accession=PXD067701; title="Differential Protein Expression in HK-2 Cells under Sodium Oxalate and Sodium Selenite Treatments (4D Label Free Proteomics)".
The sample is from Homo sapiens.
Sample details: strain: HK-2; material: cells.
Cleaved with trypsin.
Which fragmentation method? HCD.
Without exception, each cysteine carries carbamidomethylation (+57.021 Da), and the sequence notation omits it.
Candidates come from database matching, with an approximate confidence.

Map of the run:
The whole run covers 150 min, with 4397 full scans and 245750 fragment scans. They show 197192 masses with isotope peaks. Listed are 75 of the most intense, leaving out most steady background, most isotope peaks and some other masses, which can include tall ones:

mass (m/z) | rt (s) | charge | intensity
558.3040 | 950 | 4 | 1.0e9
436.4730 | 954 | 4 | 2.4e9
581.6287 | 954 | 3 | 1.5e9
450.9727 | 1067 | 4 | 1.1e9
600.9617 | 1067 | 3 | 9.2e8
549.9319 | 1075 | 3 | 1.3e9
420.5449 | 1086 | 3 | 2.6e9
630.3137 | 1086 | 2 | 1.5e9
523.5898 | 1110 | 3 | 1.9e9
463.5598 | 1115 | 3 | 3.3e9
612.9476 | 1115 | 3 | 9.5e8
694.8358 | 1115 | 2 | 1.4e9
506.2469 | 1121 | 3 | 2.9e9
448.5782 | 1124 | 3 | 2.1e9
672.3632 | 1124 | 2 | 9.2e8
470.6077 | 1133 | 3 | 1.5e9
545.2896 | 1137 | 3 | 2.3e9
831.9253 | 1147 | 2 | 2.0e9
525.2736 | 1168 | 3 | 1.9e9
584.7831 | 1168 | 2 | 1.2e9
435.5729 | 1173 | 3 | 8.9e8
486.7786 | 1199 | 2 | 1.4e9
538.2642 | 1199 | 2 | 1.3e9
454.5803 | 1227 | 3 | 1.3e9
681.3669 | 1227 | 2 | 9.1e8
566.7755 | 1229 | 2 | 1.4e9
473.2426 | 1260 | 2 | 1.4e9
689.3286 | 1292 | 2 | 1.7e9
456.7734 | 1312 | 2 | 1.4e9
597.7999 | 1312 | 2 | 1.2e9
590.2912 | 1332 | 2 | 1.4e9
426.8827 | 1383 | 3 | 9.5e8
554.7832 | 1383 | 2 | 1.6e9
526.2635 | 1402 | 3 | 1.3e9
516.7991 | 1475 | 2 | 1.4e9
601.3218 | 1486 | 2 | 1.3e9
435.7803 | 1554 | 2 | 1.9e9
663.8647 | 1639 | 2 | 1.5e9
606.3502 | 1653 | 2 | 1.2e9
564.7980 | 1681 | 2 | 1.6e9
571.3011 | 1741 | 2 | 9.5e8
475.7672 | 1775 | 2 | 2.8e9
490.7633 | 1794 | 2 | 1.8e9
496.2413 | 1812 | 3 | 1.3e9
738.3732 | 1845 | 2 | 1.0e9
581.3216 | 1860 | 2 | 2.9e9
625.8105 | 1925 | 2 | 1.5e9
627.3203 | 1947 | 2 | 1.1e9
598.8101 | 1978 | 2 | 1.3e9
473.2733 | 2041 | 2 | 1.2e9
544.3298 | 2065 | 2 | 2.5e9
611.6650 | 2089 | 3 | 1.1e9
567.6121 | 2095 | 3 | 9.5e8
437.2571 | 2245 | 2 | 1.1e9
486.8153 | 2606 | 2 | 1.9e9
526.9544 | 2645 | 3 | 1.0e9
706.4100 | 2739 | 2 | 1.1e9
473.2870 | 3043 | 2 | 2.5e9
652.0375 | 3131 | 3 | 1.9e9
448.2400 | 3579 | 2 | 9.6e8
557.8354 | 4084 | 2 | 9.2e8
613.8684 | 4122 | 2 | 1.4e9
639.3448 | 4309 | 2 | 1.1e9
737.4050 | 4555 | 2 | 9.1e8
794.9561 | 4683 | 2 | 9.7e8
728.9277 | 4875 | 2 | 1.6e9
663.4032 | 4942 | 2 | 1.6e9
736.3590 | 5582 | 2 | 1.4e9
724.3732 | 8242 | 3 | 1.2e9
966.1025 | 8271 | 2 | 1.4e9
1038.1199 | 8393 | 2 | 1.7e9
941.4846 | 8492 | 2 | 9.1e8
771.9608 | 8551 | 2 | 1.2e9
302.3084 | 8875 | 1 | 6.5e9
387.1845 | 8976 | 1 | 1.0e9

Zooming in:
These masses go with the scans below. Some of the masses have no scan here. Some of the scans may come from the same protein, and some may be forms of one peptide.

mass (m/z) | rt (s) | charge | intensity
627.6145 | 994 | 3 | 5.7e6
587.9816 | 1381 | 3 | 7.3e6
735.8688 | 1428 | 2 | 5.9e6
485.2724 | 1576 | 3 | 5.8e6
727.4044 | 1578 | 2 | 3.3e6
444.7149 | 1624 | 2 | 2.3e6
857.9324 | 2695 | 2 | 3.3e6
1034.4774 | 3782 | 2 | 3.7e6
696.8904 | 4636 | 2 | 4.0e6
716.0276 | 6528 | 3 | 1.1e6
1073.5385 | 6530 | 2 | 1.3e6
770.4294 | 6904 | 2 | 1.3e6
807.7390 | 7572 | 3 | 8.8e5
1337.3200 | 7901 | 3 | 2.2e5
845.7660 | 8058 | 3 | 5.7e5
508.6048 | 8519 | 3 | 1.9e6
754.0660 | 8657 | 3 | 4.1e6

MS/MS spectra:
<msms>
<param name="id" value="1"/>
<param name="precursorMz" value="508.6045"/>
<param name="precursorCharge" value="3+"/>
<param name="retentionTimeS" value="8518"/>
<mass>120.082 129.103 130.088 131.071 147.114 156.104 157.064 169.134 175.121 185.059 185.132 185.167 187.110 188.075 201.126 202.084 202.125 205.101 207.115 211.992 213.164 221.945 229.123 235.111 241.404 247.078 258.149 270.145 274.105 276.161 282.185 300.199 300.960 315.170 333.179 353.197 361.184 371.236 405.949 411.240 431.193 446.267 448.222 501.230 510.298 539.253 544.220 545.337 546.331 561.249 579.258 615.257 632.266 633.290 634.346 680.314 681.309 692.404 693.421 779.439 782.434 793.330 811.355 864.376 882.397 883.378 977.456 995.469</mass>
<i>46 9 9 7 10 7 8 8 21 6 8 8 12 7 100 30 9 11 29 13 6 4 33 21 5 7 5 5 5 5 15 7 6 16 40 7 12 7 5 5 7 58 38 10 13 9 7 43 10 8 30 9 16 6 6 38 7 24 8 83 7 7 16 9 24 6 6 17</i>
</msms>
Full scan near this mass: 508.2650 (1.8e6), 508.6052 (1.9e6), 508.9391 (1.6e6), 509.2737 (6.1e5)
Best match: SNLMDAISFVLGEK
Assignment confidence: 99%
Marked peaks: 120.082 = imm. F; 129.103 = y1-18; 130.088 = y1-17; 147.114 = y1; 185.059 = b2-17; 202.084 = b2; 258.149 = y2-18; 276.161 = y2; 315.170 = b3; 333.179 = y3; 446.267 = y4; 544.220 = b5-17; 545.337 = y5; 615.257 = b6-17; 692.404 = y6; 779.439 = y7

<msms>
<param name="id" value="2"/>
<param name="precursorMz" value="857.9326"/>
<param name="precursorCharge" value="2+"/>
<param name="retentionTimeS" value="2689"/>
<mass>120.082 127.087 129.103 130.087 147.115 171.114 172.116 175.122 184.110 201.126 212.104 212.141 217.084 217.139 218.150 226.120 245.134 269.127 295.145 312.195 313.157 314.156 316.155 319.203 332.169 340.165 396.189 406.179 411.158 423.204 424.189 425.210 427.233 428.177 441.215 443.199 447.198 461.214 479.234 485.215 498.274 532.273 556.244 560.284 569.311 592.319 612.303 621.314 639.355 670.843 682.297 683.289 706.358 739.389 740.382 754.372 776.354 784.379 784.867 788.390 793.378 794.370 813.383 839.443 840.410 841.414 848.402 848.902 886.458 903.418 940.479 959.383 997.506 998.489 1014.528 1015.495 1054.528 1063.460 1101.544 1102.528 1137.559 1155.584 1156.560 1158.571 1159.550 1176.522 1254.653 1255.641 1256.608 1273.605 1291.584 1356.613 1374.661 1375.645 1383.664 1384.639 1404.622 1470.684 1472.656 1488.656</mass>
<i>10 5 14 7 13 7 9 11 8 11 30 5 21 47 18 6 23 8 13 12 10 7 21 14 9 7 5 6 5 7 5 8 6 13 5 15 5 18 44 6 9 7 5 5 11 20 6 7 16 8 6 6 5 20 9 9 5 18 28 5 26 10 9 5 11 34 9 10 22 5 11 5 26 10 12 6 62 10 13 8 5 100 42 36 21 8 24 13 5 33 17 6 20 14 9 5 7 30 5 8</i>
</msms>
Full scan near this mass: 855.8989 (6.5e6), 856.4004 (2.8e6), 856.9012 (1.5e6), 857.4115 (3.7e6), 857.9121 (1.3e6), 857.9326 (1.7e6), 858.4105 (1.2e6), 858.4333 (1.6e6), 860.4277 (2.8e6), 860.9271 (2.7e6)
Best match: MISEVTGGVSDTISYR
Assignment confidence: 99%
Marked peaks: 175.122 = y1; 217.139 = a2; 245.134 = b2; 314.156 = b3-18; 316.155 = int(SEV); 332.169 = b3; 425.210 = y3; 443.199 = b4-18; 461.214 = b4; 560.284 = b5; 639.355 = y5; 754.372 = y6; 841.414 = y7; 848.902 = p-18(2+); 940.479 = y8; 997.506 = y9; 1054.528 = y10; 1137.559 = y11-18; 1155.584 = y11; 1159.550 = b12-18; 1254.653 = y12; 1383.664 = y13; 1470.684 = y14

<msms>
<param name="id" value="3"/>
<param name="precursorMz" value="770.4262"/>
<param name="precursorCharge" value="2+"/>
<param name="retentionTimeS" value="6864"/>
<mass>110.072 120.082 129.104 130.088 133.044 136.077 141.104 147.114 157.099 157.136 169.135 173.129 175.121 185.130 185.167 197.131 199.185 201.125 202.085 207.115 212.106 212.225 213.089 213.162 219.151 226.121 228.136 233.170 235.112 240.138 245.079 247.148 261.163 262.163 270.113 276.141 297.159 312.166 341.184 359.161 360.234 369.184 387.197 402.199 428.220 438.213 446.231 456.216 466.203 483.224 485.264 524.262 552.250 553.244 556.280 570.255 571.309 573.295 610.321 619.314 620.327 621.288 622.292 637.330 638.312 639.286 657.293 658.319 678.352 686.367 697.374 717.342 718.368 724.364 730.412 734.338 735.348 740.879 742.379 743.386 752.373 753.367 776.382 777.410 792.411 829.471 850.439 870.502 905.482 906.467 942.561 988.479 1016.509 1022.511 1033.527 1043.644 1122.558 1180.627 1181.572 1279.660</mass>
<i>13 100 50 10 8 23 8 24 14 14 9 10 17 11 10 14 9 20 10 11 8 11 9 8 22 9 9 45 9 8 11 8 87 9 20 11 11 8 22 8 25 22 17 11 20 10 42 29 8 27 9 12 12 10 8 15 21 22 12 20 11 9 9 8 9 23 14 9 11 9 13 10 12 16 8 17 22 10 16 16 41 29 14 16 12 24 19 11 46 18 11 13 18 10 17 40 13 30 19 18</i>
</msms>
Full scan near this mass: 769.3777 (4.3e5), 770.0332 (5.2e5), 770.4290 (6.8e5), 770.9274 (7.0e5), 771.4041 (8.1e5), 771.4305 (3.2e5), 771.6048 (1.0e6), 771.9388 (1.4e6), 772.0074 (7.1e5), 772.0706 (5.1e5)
Best match: FLVFQGAVESIAMK
Assignment confidence: 99%
Marked peaks: 120.082 = imm. F; 129.104 = y1-18; 130.088 = y1-17; 147.114 = y1; 228.136 = int(GAV); 233.170 = a2; 261.163 = b2; 360.234 = b3; 678.352 = y6; 777.410 = y7; 905.482 = y9; 1016.509 = y10-17; 1033.527 = y10; 1180.627 = y11; 1279.660 = y12

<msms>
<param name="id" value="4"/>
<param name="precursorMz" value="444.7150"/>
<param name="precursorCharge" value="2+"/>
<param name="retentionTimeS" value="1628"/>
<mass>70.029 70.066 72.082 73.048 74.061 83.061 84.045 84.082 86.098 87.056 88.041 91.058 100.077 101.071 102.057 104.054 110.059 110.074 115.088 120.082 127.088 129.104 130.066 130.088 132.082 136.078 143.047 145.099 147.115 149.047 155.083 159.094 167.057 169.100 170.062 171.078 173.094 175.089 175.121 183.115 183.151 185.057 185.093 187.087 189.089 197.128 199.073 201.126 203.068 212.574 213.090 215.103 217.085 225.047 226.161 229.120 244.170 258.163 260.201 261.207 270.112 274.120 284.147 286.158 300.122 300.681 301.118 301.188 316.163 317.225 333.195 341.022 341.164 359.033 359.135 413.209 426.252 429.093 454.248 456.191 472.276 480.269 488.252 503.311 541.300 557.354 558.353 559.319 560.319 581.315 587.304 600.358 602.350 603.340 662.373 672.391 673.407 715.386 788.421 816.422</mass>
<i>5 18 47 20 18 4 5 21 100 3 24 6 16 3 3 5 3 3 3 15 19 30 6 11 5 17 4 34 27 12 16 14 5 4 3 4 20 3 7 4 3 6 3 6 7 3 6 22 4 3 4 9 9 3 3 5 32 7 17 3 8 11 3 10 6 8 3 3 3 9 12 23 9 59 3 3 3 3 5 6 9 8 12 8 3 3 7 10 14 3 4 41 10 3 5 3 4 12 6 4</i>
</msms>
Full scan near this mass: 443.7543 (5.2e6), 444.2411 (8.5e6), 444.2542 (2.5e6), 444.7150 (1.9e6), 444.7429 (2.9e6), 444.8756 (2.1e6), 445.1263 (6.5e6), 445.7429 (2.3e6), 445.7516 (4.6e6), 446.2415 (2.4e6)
Best match: DWDPDLK
Assignment confidence: 40%
Other possibilities: anything else - 60%
Marked peaks: 70.066 = imm. P; 84.082 = imm. K-17; 86.098 = imm. L/I; 88.041 = a1; 129.104 = y1-18; 130.088 = y1-17; 147.115 = y1; 159.094 = imm. W; 260.201 = y2; 274.120 = a2; 472.276 = y4; 587.304 = y5

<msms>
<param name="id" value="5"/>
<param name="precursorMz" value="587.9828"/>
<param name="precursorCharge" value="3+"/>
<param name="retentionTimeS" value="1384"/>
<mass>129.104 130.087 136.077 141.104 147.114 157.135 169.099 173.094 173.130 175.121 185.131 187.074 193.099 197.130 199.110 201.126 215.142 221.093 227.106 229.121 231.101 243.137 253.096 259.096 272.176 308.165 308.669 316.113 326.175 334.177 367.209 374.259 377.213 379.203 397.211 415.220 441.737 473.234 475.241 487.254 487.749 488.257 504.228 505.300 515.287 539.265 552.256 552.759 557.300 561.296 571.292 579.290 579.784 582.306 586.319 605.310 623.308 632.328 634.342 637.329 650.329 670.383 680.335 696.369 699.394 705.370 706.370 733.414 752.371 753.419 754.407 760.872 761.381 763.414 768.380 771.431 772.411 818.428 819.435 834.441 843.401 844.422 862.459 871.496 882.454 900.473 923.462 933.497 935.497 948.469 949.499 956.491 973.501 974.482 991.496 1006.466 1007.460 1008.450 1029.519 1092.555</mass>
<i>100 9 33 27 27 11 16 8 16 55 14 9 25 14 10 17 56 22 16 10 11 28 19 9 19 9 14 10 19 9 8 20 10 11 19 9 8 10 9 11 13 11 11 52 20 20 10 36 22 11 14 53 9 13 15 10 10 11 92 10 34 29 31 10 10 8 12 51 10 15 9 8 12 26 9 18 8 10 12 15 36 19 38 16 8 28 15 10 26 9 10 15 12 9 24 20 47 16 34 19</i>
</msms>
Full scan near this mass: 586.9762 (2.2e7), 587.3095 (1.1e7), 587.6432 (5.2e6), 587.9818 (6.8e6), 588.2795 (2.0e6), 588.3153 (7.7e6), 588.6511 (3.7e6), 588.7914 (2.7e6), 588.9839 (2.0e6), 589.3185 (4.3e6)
Best match: KLEGELTEEVEMAKR
Assignment confidence: 99%
Marked peaks: 175.121 = y1; 308.669 = y5-18(2+); 367.209 = y6(2+); 374.259 = y3; 377.213 = b7-18(2+); 441.737 = b8-18(2+); 487.254 = y8-18(2+); 487.749 = y8-17(2+); 505.300 = y4; 557.300 = b5; 582.306 = p-17(3+); 634.342 = y5; 670.383 = b6; 733.414 = y6; 752.371 = y13-17(2+); 753.419 = b7-18; 754.407 = b7-17; 760.872 = y13(2+); 771.431 = b7; 862.459 = y7; 882.454 = b8-18; 900.473 = b8; 973.501 = y8-18; 974.482 = y8-17; 991.496 = y8; 1029.519 = b9; 1092.555 = y9

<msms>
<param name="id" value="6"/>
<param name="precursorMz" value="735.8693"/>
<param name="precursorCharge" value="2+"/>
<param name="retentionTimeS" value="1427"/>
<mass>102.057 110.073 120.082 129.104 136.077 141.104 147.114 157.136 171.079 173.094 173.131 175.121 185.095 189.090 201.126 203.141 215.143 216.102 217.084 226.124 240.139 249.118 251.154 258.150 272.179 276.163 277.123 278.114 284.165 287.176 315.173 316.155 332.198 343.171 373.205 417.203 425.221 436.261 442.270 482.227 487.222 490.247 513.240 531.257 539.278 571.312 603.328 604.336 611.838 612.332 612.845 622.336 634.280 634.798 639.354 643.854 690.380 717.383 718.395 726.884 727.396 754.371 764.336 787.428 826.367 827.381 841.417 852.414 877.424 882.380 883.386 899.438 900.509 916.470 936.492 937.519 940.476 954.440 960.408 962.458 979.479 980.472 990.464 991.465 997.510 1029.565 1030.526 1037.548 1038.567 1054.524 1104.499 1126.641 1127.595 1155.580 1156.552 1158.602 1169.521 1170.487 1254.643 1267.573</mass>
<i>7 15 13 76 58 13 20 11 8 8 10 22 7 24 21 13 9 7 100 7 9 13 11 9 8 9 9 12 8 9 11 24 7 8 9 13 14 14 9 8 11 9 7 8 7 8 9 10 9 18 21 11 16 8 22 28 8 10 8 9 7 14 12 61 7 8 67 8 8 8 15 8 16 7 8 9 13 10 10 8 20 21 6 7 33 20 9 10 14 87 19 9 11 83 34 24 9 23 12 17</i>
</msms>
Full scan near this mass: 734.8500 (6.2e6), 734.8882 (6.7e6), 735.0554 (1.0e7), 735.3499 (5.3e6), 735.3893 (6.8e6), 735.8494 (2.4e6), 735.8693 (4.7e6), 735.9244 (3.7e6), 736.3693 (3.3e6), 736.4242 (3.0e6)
Against scan 2, this peptide measures about 244.13 Da lighter. Recurring here: that scan's y1, y3, y5, y7, y9, y10, y11 and y12. Shifted by that mass: that scan's b4 to 217.084 (b2 here), b5 to 316.155 (b3 here).
Best match: SEVTGGVSDTISYR
Assignment confidence: 99%
Marked peaks: 102.057 = imm. E; 136.077 = imm. Y; 175.121 = y1; 189.090 = a2; 216.102 = int(TGG); 217.084 = b2; 240.139 = int(VTG-18); 258.150 = int(VTG); 315.173 = int(VTGG); 316.155 = b3; 417.203 = b4; 425.221 = y3; 490.247 = y9-18(2+); 513.240 = b6-18; 639.354 = y5; 841.417 = y7; 980.472 = y9-17; 997.510 = y9; 1054.524 = y10; 1155.580 = y11; 1254.643 = y12

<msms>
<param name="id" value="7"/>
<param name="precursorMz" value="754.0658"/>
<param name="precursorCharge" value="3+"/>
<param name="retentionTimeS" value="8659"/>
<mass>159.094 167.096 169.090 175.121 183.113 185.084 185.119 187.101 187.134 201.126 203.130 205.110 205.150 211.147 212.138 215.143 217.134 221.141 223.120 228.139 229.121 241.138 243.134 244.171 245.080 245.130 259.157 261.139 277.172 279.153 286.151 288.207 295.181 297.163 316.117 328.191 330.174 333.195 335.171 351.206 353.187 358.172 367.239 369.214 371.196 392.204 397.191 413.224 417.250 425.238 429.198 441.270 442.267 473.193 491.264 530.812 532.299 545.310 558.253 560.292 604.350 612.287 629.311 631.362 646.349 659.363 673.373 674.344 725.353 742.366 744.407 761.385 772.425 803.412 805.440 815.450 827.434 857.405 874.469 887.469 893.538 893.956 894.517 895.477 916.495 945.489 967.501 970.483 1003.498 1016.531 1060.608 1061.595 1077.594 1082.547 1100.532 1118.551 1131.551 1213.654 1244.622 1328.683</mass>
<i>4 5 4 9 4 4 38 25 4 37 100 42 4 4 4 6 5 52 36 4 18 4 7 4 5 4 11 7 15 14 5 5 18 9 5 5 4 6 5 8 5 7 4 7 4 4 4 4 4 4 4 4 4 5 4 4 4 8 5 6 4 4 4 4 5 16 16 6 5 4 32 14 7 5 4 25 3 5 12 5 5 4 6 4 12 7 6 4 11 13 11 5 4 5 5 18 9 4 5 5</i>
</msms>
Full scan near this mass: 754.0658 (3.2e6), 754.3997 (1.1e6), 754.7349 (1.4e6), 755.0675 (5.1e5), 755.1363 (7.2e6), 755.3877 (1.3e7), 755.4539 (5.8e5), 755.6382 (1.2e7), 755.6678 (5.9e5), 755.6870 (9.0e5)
Best match: PAPFFVLDEIDAALDNTNIGK
Assignment confidence: 90%
Marked peaks: 413.224 = b4; 532.299 = y5; 560.292 = b5; 631.362 = a6; 646.349 = y6; 659.363 = b6; 761.385 = y7; 772.425 = b7; 874.469 = y8; 887.469 = b8; 945.489 = y9; 1016.531 = y10; 1131.551 = y11; 1244.622 = b11

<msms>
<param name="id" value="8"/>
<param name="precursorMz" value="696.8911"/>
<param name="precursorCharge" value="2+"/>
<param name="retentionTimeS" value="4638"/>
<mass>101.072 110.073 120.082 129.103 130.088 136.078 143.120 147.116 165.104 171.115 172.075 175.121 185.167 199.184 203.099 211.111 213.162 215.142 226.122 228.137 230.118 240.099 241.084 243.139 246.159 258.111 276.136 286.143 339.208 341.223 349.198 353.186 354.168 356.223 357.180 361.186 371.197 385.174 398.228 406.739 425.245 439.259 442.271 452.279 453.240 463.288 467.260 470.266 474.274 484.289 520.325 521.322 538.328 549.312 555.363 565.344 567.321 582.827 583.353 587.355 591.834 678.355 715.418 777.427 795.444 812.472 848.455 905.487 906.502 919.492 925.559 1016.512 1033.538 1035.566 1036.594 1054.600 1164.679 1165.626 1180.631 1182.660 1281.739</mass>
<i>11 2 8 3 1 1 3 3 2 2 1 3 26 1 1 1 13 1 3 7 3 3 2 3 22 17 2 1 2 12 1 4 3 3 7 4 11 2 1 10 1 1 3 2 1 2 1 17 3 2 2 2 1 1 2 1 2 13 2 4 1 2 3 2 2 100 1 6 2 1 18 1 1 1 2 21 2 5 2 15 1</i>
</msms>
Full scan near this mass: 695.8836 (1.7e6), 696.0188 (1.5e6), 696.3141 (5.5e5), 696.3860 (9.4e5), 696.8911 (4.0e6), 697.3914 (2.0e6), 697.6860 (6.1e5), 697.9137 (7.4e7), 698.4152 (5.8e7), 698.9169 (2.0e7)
Compared with scan 3, the neutral mass is about 147.07 Da lighter. The peaks in common include that scan's y1, y6, y7, y9, y10 and y11. Shifted by that mass: scan 3's b3 to 213.162 (b2 here).
Best match: LVFQGAVESIAMK
Assignment confidence: 98%
Marked peaks: 101.072 = imm. Q; 120.082 = imm. F; 129.103 = y1-18; 130.088 = y1-17; 147.116 = y1; 185.167 = a2; 213.162 = b2; 349.198 = y3; 453.240 = y9(2+); 549.312 = y5; 678.355 = y6; 715.418 = b7; 777.427 = y7; 848.455 = y8; 905.487 = y9; 1016.512 = y10-17; 1033.538 = y10; 1180.631 = y11

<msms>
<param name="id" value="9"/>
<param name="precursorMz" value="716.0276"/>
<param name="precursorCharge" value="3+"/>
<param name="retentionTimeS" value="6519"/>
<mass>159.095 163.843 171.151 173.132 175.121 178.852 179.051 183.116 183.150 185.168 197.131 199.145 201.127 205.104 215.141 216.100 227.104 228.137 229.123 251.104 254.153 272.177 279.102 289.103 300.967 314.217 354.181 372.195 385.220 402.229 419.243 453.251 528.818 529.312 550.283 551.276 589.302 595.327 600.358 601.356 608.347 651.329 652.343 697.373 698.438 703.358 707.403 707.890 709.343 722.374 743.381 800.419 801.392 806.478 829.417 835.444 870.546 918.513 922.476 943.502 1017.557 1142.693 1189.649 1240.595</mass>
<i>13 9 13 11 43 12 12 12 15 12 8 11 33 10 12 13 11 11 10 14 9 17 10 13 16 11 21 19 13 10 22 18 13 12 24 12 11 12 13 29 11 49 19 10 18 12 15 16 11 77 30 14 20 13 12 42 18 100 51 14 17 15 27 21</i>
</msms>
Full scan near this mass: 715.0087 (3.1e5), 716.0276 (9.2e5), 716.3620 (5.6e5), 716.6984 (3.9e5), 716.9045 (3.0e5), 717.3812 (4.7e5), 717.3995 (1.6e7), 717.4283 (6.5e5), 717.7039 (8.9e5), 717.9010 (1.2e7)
Best match: AAQTVGNTYGNFSLATMFPR
Assignment confidence: 99%
Marked peaks: 175.121 = y1; 272.177 = y2; 354.181 = b4-18; 372.195 = b4; 419.243 = y3; 453.251 = b5-18; 550.283 = y4; 651.329 = y5; 722.374 = y6; 743.381 = b8; 801.392 = y14-17(2+); 835.444 = y7; 922.476 = y8; 1240.595 = y11

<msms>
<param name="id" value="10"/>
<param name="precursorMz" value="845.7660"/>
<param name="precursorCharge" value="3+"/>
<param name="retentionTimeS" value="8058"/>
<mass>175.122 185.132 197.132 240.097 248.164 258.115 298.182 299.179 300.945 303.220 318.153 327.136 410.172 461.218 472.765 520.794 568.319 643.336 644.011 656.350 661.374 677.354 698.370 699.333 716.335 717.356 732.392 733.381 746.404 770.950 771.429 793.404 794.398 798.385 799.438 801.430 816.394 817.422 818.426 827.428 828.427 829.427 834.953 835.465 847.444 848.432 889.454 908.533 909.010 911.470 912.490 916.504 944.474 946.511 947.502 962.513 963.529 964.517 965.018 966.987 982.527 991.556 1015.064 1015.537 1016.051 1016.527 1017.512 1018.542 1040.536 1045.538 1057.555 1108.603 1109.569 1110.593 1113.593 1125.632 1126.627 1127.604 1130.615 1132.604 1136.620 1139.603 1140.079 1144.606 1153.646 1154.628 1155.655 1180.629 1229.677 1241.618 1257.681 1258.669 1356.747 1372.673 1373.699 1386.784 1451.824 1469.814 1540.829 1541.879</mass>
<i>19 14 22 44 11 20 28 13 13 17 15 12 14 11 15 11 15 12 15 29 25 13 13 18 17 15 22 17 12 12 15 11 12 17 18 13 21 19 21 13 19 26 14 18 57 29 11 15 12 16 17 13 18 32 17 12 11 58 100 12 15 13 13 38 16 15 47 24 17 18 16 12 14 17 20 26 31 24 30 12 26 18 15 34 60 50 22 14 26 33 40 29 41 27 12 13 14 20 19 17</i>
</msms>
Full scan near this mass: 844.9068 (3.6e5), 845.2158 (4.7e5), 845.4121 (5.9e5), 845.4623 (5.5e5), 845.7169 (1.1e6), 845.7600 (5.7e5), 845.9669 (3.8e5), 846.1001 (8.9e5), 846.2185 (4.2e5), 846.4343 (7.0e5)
Best match: EQSTCNFQAIVISLKEEFYTK
Assignment confidence: 90%
Marked peaks: 240.097 = b2-18; 248.164 = y2; 327.136 = b3-18; 770.950 = y13(2+); 834.953 = y14(2+); 944.474 = y7; 1040.536 = y8-17; 1045.538 = y17(2+); 1057.555 = y8; 1144.606 = y9; 1257.681 = y10; 1356.747 = y11; 1451.824 = y12-18; 1469.814 = y12

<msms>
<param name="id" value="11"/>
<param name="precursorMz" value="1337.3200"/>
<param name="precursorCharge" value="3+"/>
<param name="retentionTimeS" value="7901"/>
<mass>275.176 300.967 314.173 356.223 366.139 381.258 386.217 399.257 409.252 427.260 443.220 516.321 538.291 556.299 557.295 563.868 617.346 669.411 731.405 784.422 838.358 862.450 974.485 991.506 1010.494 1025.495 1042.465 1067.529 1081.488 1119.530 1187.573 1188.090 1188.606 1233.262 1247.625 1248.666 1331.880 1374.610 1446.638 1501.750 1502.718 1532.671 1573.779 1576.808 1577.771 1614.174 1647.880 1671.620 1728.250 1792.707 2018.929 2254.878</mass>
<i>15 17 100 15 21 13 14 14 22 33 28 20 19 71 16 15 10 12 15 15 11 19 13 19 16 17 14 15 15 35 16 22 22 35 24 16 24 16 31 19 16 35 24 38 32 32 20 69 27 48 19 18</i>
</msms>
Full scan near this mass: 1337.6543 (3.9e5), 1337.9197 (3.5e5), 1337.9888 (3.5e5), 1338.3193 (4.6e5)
Best match: EALIEIDYGDLCEDLKDAQAEEEIKQEMNTLQQK
Assignment confidence: 90%
Marked peaks: 275.176 = y2; 314.173 = b3; 356.223 = int(LIE); 409.252 = b4-18; 427.260 = b4; 516.321 = y4; 538.291 = b5-18; 556.299 = b5; 731.405 = y6; 784.422 = b7; 862.450 = y7; 974.485 = y8-17; 991.506 = y8; 1119.530 = b10; 1187.573 = b21-18(2+); 1247.625 = y10; 1374.610 = b12-18

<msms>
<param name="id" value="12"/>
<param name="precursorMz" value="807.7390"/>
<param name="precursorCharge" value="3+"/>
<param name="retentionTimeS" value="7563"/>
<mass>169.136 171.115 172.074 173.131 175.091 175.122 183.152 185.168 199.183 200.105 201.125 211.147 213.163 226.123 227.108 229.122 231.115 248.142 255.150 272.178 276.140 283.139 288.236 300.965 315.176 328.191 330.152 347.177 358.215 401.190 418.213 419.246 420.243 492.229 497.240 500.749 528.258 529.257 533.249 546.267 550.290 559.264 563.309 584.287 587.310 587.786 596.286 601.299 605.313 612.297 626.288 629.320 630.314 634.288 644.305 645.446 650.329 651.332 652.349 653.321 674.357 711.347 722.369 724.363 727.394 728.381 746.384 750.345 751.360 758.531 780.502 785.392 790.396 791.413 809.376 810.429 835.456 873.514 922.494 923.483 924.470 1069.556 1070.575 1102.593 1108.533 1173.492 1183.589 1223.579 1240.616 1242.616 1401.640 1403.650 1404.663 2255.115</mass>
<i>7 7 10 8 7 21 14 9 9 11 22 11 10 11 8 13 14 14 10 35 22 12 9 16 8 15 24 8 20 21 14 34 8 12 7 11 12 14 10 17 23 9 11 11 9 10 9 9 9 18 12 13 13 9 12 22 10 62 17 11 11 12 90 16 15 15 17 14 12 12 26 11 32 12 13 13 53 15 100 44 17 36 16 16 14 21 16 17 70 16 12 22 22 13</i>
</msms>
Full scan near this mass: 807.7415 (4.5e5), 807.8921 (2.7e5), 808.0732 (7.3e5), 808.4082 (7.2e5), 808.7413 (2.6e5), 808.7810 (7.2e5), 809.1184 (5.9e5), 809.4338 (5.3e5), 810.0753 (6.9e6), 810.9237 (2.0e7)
Against scan 9, the neutral mass is about 275.13 Da heavier. Recurring here: scan 9's y2, y3, y4, y5, y6, y7, y8 and y11.
Best match: QFAAQTVGNTYGNFSLATMFPR
Assignment confidence: 99%
Marked peaks: 175.122 = y1; 248.142 = a2; 255.150 = y2-17; 272.178 = y2; 276.140 = b2; 330.152 = b3-17; 347.177 = b3; 401.190 = b4-17; 418.213 = b4; 419.246 = y3; 528.258 = b5-18; 533.249 = y4-17; 546.267 = b5; 550.290 = y4; 612.297 = y11-17(2+); 629.320 = b6-18; 651.332 = y5; 722.369 = y6; 728.381 = b7-18; 746.384 = b7; 785.392 = b8-18; 835.456 = y7; 922.494 = y8; 1069.556 = y9; 1183.589 = y10; 1223.579 = y11-17; 1240.616 = y11

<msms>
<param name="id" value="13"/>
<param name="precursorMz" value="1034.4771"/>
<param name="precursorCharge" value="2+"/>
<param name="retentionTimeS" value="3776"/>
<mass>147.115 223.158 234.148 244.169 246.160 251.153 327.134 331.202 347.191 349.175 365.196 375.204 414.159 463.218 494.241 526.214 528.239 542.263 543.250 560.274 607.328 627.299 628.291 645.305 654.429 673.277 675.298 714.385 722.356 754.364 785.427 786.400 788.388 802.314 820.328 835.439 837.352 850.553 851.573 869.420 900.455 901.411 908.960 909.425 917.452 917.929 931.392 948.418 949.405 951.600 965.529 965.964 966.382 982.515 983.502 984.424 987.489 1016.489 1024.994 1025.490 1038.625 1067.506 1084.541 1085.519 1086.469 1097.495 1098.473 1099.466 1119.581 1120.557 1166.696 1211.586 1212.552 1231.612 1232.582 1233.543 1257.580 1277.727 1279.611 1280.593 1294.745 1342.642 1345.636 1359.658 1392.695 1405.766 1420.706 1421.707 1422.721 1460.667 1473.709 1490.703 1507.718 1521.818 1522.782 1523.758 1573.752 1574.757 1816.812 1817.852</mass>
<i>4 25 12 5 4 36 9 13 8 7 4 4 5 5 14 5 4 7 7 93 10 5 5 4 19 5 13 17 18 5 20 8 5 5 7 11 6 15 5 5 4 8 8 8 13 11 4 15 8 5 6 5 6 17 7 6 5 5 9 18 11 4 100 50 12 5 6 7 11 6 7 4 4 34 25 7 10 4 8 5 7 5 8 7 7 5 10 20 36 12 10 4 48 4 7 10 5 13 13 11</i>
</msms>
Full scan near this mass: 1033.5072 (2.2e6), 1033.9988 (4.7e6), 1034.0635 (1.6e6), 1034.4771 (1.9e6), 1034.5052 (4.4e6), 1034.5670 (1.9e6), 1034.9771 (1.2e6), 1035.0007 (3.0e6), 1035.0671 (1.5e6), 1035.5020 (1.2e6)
Best match: DGSSFTNQFPSDAPLEEAR
Assignment confidence: 99%
Marked peaks: 246.160 = y2; 375.204 = y3; 494.241 = y9(2+); 714.385 = y6; 785.427 = y7; 820.328 = b8-17; 837.352 = b8; 900.455 = y8; 984.424 = b9; 987.489 = y9; 1025.490 = p-18(2+); 1067.506 = y10-17; 1084.541 = y10; 1231.612 = y11; 1342.642 = y12-17; 1359.658 = y12; 1473.709 = y13; 1574.757 = y14

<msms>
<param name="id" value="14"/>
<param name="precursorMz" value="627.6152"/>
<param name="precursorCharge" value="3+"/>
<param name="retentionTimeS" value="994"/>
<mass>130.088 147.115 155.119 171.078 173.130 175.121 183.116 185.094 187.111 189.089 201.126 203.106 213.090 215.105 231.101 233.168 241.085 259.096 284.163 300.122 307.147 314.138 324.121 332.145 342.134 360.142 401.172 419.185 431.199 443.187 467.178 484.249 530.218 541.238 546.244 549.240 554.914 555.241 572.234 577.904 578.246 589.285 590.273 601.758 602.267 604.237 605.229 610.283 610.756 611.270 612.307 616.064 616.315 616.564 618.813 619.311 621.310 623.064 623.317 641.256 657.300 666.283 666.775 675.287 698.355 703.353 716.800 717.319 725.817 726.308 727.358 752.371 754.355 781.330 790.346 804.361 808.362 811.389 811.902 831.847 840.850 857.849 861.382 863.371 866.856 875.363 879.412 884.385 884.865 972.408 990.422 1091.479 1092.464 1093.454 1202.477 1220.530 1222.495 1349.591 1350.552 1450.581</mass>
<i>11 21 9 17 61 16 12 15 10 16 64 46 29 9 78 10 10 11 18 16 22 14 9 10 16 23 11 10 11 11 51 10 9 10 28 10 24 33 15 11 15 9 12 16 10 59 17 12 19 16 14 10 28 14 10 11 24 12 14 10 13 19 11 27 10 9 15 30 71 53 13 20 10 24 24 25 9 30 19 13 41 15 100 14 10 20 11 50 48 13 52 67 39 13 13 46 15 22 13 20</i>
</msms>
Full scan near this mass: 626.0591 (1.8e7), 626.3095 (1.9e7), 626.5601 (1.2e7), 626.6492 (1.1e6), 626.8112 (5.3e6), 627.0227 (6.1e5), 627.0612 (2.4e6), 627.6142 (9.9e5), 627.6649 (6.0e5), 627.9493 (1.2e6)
Best match: ISTETEETEGSLHCCK
Assignment confidence: 99%
Marked peaks: 130.088 = y1-17; 147.115 = y1; 171.078 = int(ST-18); 173.130 = a2; 183.116 = b2-18; 189.089 = int(ST); 201.126 = b2; 203.106 = int(TE-28); 213.090 = int(TE-18); 231.101 = int(TE); 241.085 = int(EE-18); 259.096 = int(EE); 284.163 = b3-18; 307.147 = y2; 342.134 = int(ETE-18); 360.142 = int(ETE); 431.199 = y7(2+); 467.178 = y3; 546.244 = y9(2+); 601.758 = y10-18(2+); 604.237 = y4; 610.756 = y10(2+); 666.283 = y11-18(2+); 666.775 = y11-17(2+); 675.287 = y11(2+); 716.800 = y12-18(2+); 717.319 = y5; 725.817 = y12(2+); 781.330 = y13-18(2+); 790.346 = b7; 804.361 = y6; 831.847 = y14-18(2+); 840.850 = y14(2+); 861.382 = y7; 875.363 = y15-18(2+); 884.385 = y15(2+); 972.408 = y8-18; 990.422 = y8; 1091.479 = y9; 1202.477 = y10-18; 1220.530 = y10; 1450.581 = y12

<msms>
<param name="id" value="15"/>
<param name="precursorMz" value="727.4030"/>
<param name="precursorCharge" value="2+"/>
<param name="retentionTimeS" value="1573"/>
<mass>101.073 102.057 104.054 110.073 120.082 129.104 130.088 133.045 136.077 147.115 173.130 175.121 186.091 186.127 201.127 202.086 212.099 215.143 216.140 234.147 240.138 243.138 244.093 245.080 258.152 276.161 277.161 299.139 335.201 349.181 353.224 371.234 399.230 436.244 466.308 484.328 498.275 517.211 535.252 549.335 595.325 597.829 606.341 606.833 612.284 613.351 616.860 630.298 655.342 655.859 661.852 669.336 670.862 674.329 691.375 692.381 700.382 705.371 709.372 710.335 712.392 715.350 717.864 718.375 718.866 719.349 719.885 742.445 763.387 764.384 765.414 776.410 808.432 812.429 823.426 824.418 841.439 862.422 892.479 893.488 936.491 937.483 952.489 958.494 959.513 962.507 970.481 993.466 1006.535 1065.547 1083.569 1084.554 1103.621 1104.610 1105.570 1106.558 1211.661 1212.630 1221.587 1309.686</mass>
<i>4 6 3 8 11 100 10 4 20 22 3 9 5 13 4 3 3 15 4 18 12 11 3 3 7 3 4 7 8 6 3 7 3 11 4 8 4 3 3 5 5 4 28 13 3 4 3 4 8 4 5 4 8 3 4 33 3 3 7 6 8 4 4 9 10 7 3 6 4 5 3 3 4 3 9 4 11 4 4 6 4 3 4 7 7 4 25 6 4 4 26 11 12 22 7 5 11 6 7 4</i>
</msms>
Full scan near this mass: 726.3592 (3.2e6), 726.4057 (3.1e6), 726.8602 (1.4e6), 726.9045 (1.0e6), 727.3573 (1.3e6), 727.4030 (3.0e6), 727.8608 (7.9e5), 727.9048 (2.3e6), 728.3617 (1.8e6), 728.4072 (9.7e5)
Best match: IEKLEEYITTSK
Assignment confidence: 99%
Marked peaks: 102.057 = imm. E; 129.104 = y1-18; 130.088 = y1-17; 136.077 = imm. Y; 147.115 = y1; 215.143 = a2; 216.140 = y2-18; 234.147 = y2; 243.138 = b2; 335.201 = y3; 353.224 = b3-18; 371.234 = b3; 436.244 = y4; 466.308 = b4-18; 484.328 = b4; 549.335 = y5; 597.829 = y10-17(2+); 606.341 = y10(2+); 613.351 = b5; 661.852 = y11-18(2+); 670.862 = y11(2+); 712.392 = y6; 823.426 = y7-18; 824.418 = y7-17; 841.439 = y7; 952.489 = y8-18; 970.481 = y8; 1065.547 = y9-18; 1083.569 = y9; 1211.661 = y10

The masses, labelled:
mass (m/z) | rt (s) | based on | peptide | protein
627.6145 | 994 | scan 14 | ISTETEETEGSLHCCK | USP15
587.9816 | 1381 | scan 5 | KLEGELTEEVEMAKR | SMC1A
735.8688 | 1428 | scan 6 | SEVTGGVSDTISYR | AIF1L
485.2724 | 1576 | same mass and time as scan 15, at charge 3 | IEKLEEYITTSK | SMC1A
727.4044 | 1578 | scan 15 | IEKLEEYITTSK | SMC1A
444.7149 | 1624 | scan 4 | DWDPDLK (only a guess) | USP15, if the peptide is right
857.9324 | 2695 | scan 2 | MISEVTGGVSDTISYR | AIF1L
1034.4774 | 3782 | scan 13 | DGSSFTNQFPSDAPLEEAR | UBXN4
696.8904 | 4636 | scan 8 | LVFQGAVESIAMK | SMC1A
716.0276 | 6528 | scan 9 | AAQTVGNTYGNFSLATMFPR | UBXN4
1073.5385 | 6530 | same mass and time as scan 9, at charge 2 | AAQTVGNTYGNFSLATMFPR | UBXN4
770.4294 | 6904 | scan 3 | FLVFQGAVESIAMK | SMC1A
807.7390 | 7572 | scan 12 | QFAAQTVGNTYGNFSLATMFPR | UBXN4
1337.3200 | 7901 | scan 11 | EALIEIDYGDLCEDLKDAQAEEEIKQEMNTLQQK | SMC1A
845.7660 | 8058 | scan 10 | EQSTCNFQAIVISLKEEFYTK | SMC1A
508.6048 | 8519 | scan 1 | SNLMDAISFVLGEK | SMC1A
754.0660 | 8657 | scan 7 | PAPFFVLDEIDAALDNTNIGK | SMC1A

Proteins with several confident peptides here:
- Scans 1, 3, 5, 7, 8, 10, 11 and 15: 8 peptides of Structural maintenance of chromosomes protein 1A (SMC1A, Q14683). These scans cover residues 39-52, 133-146, 435-446, 454-468, 976-1009, 1149-1169 and 1176-1196 of its 1233 residues.
- Scans 2 and 6: 2 peptides of Allograft inflammatory factor 1-like (AIF1L, Q9BQI0). These scans cover residues 91-106 of its 150 residues.
- Scans 9, 12 and 13: 3 peptides of UBX domain-containing protein 4 (UBXN4, Q92575). These scans cover residues 328-368 of its 508 residues.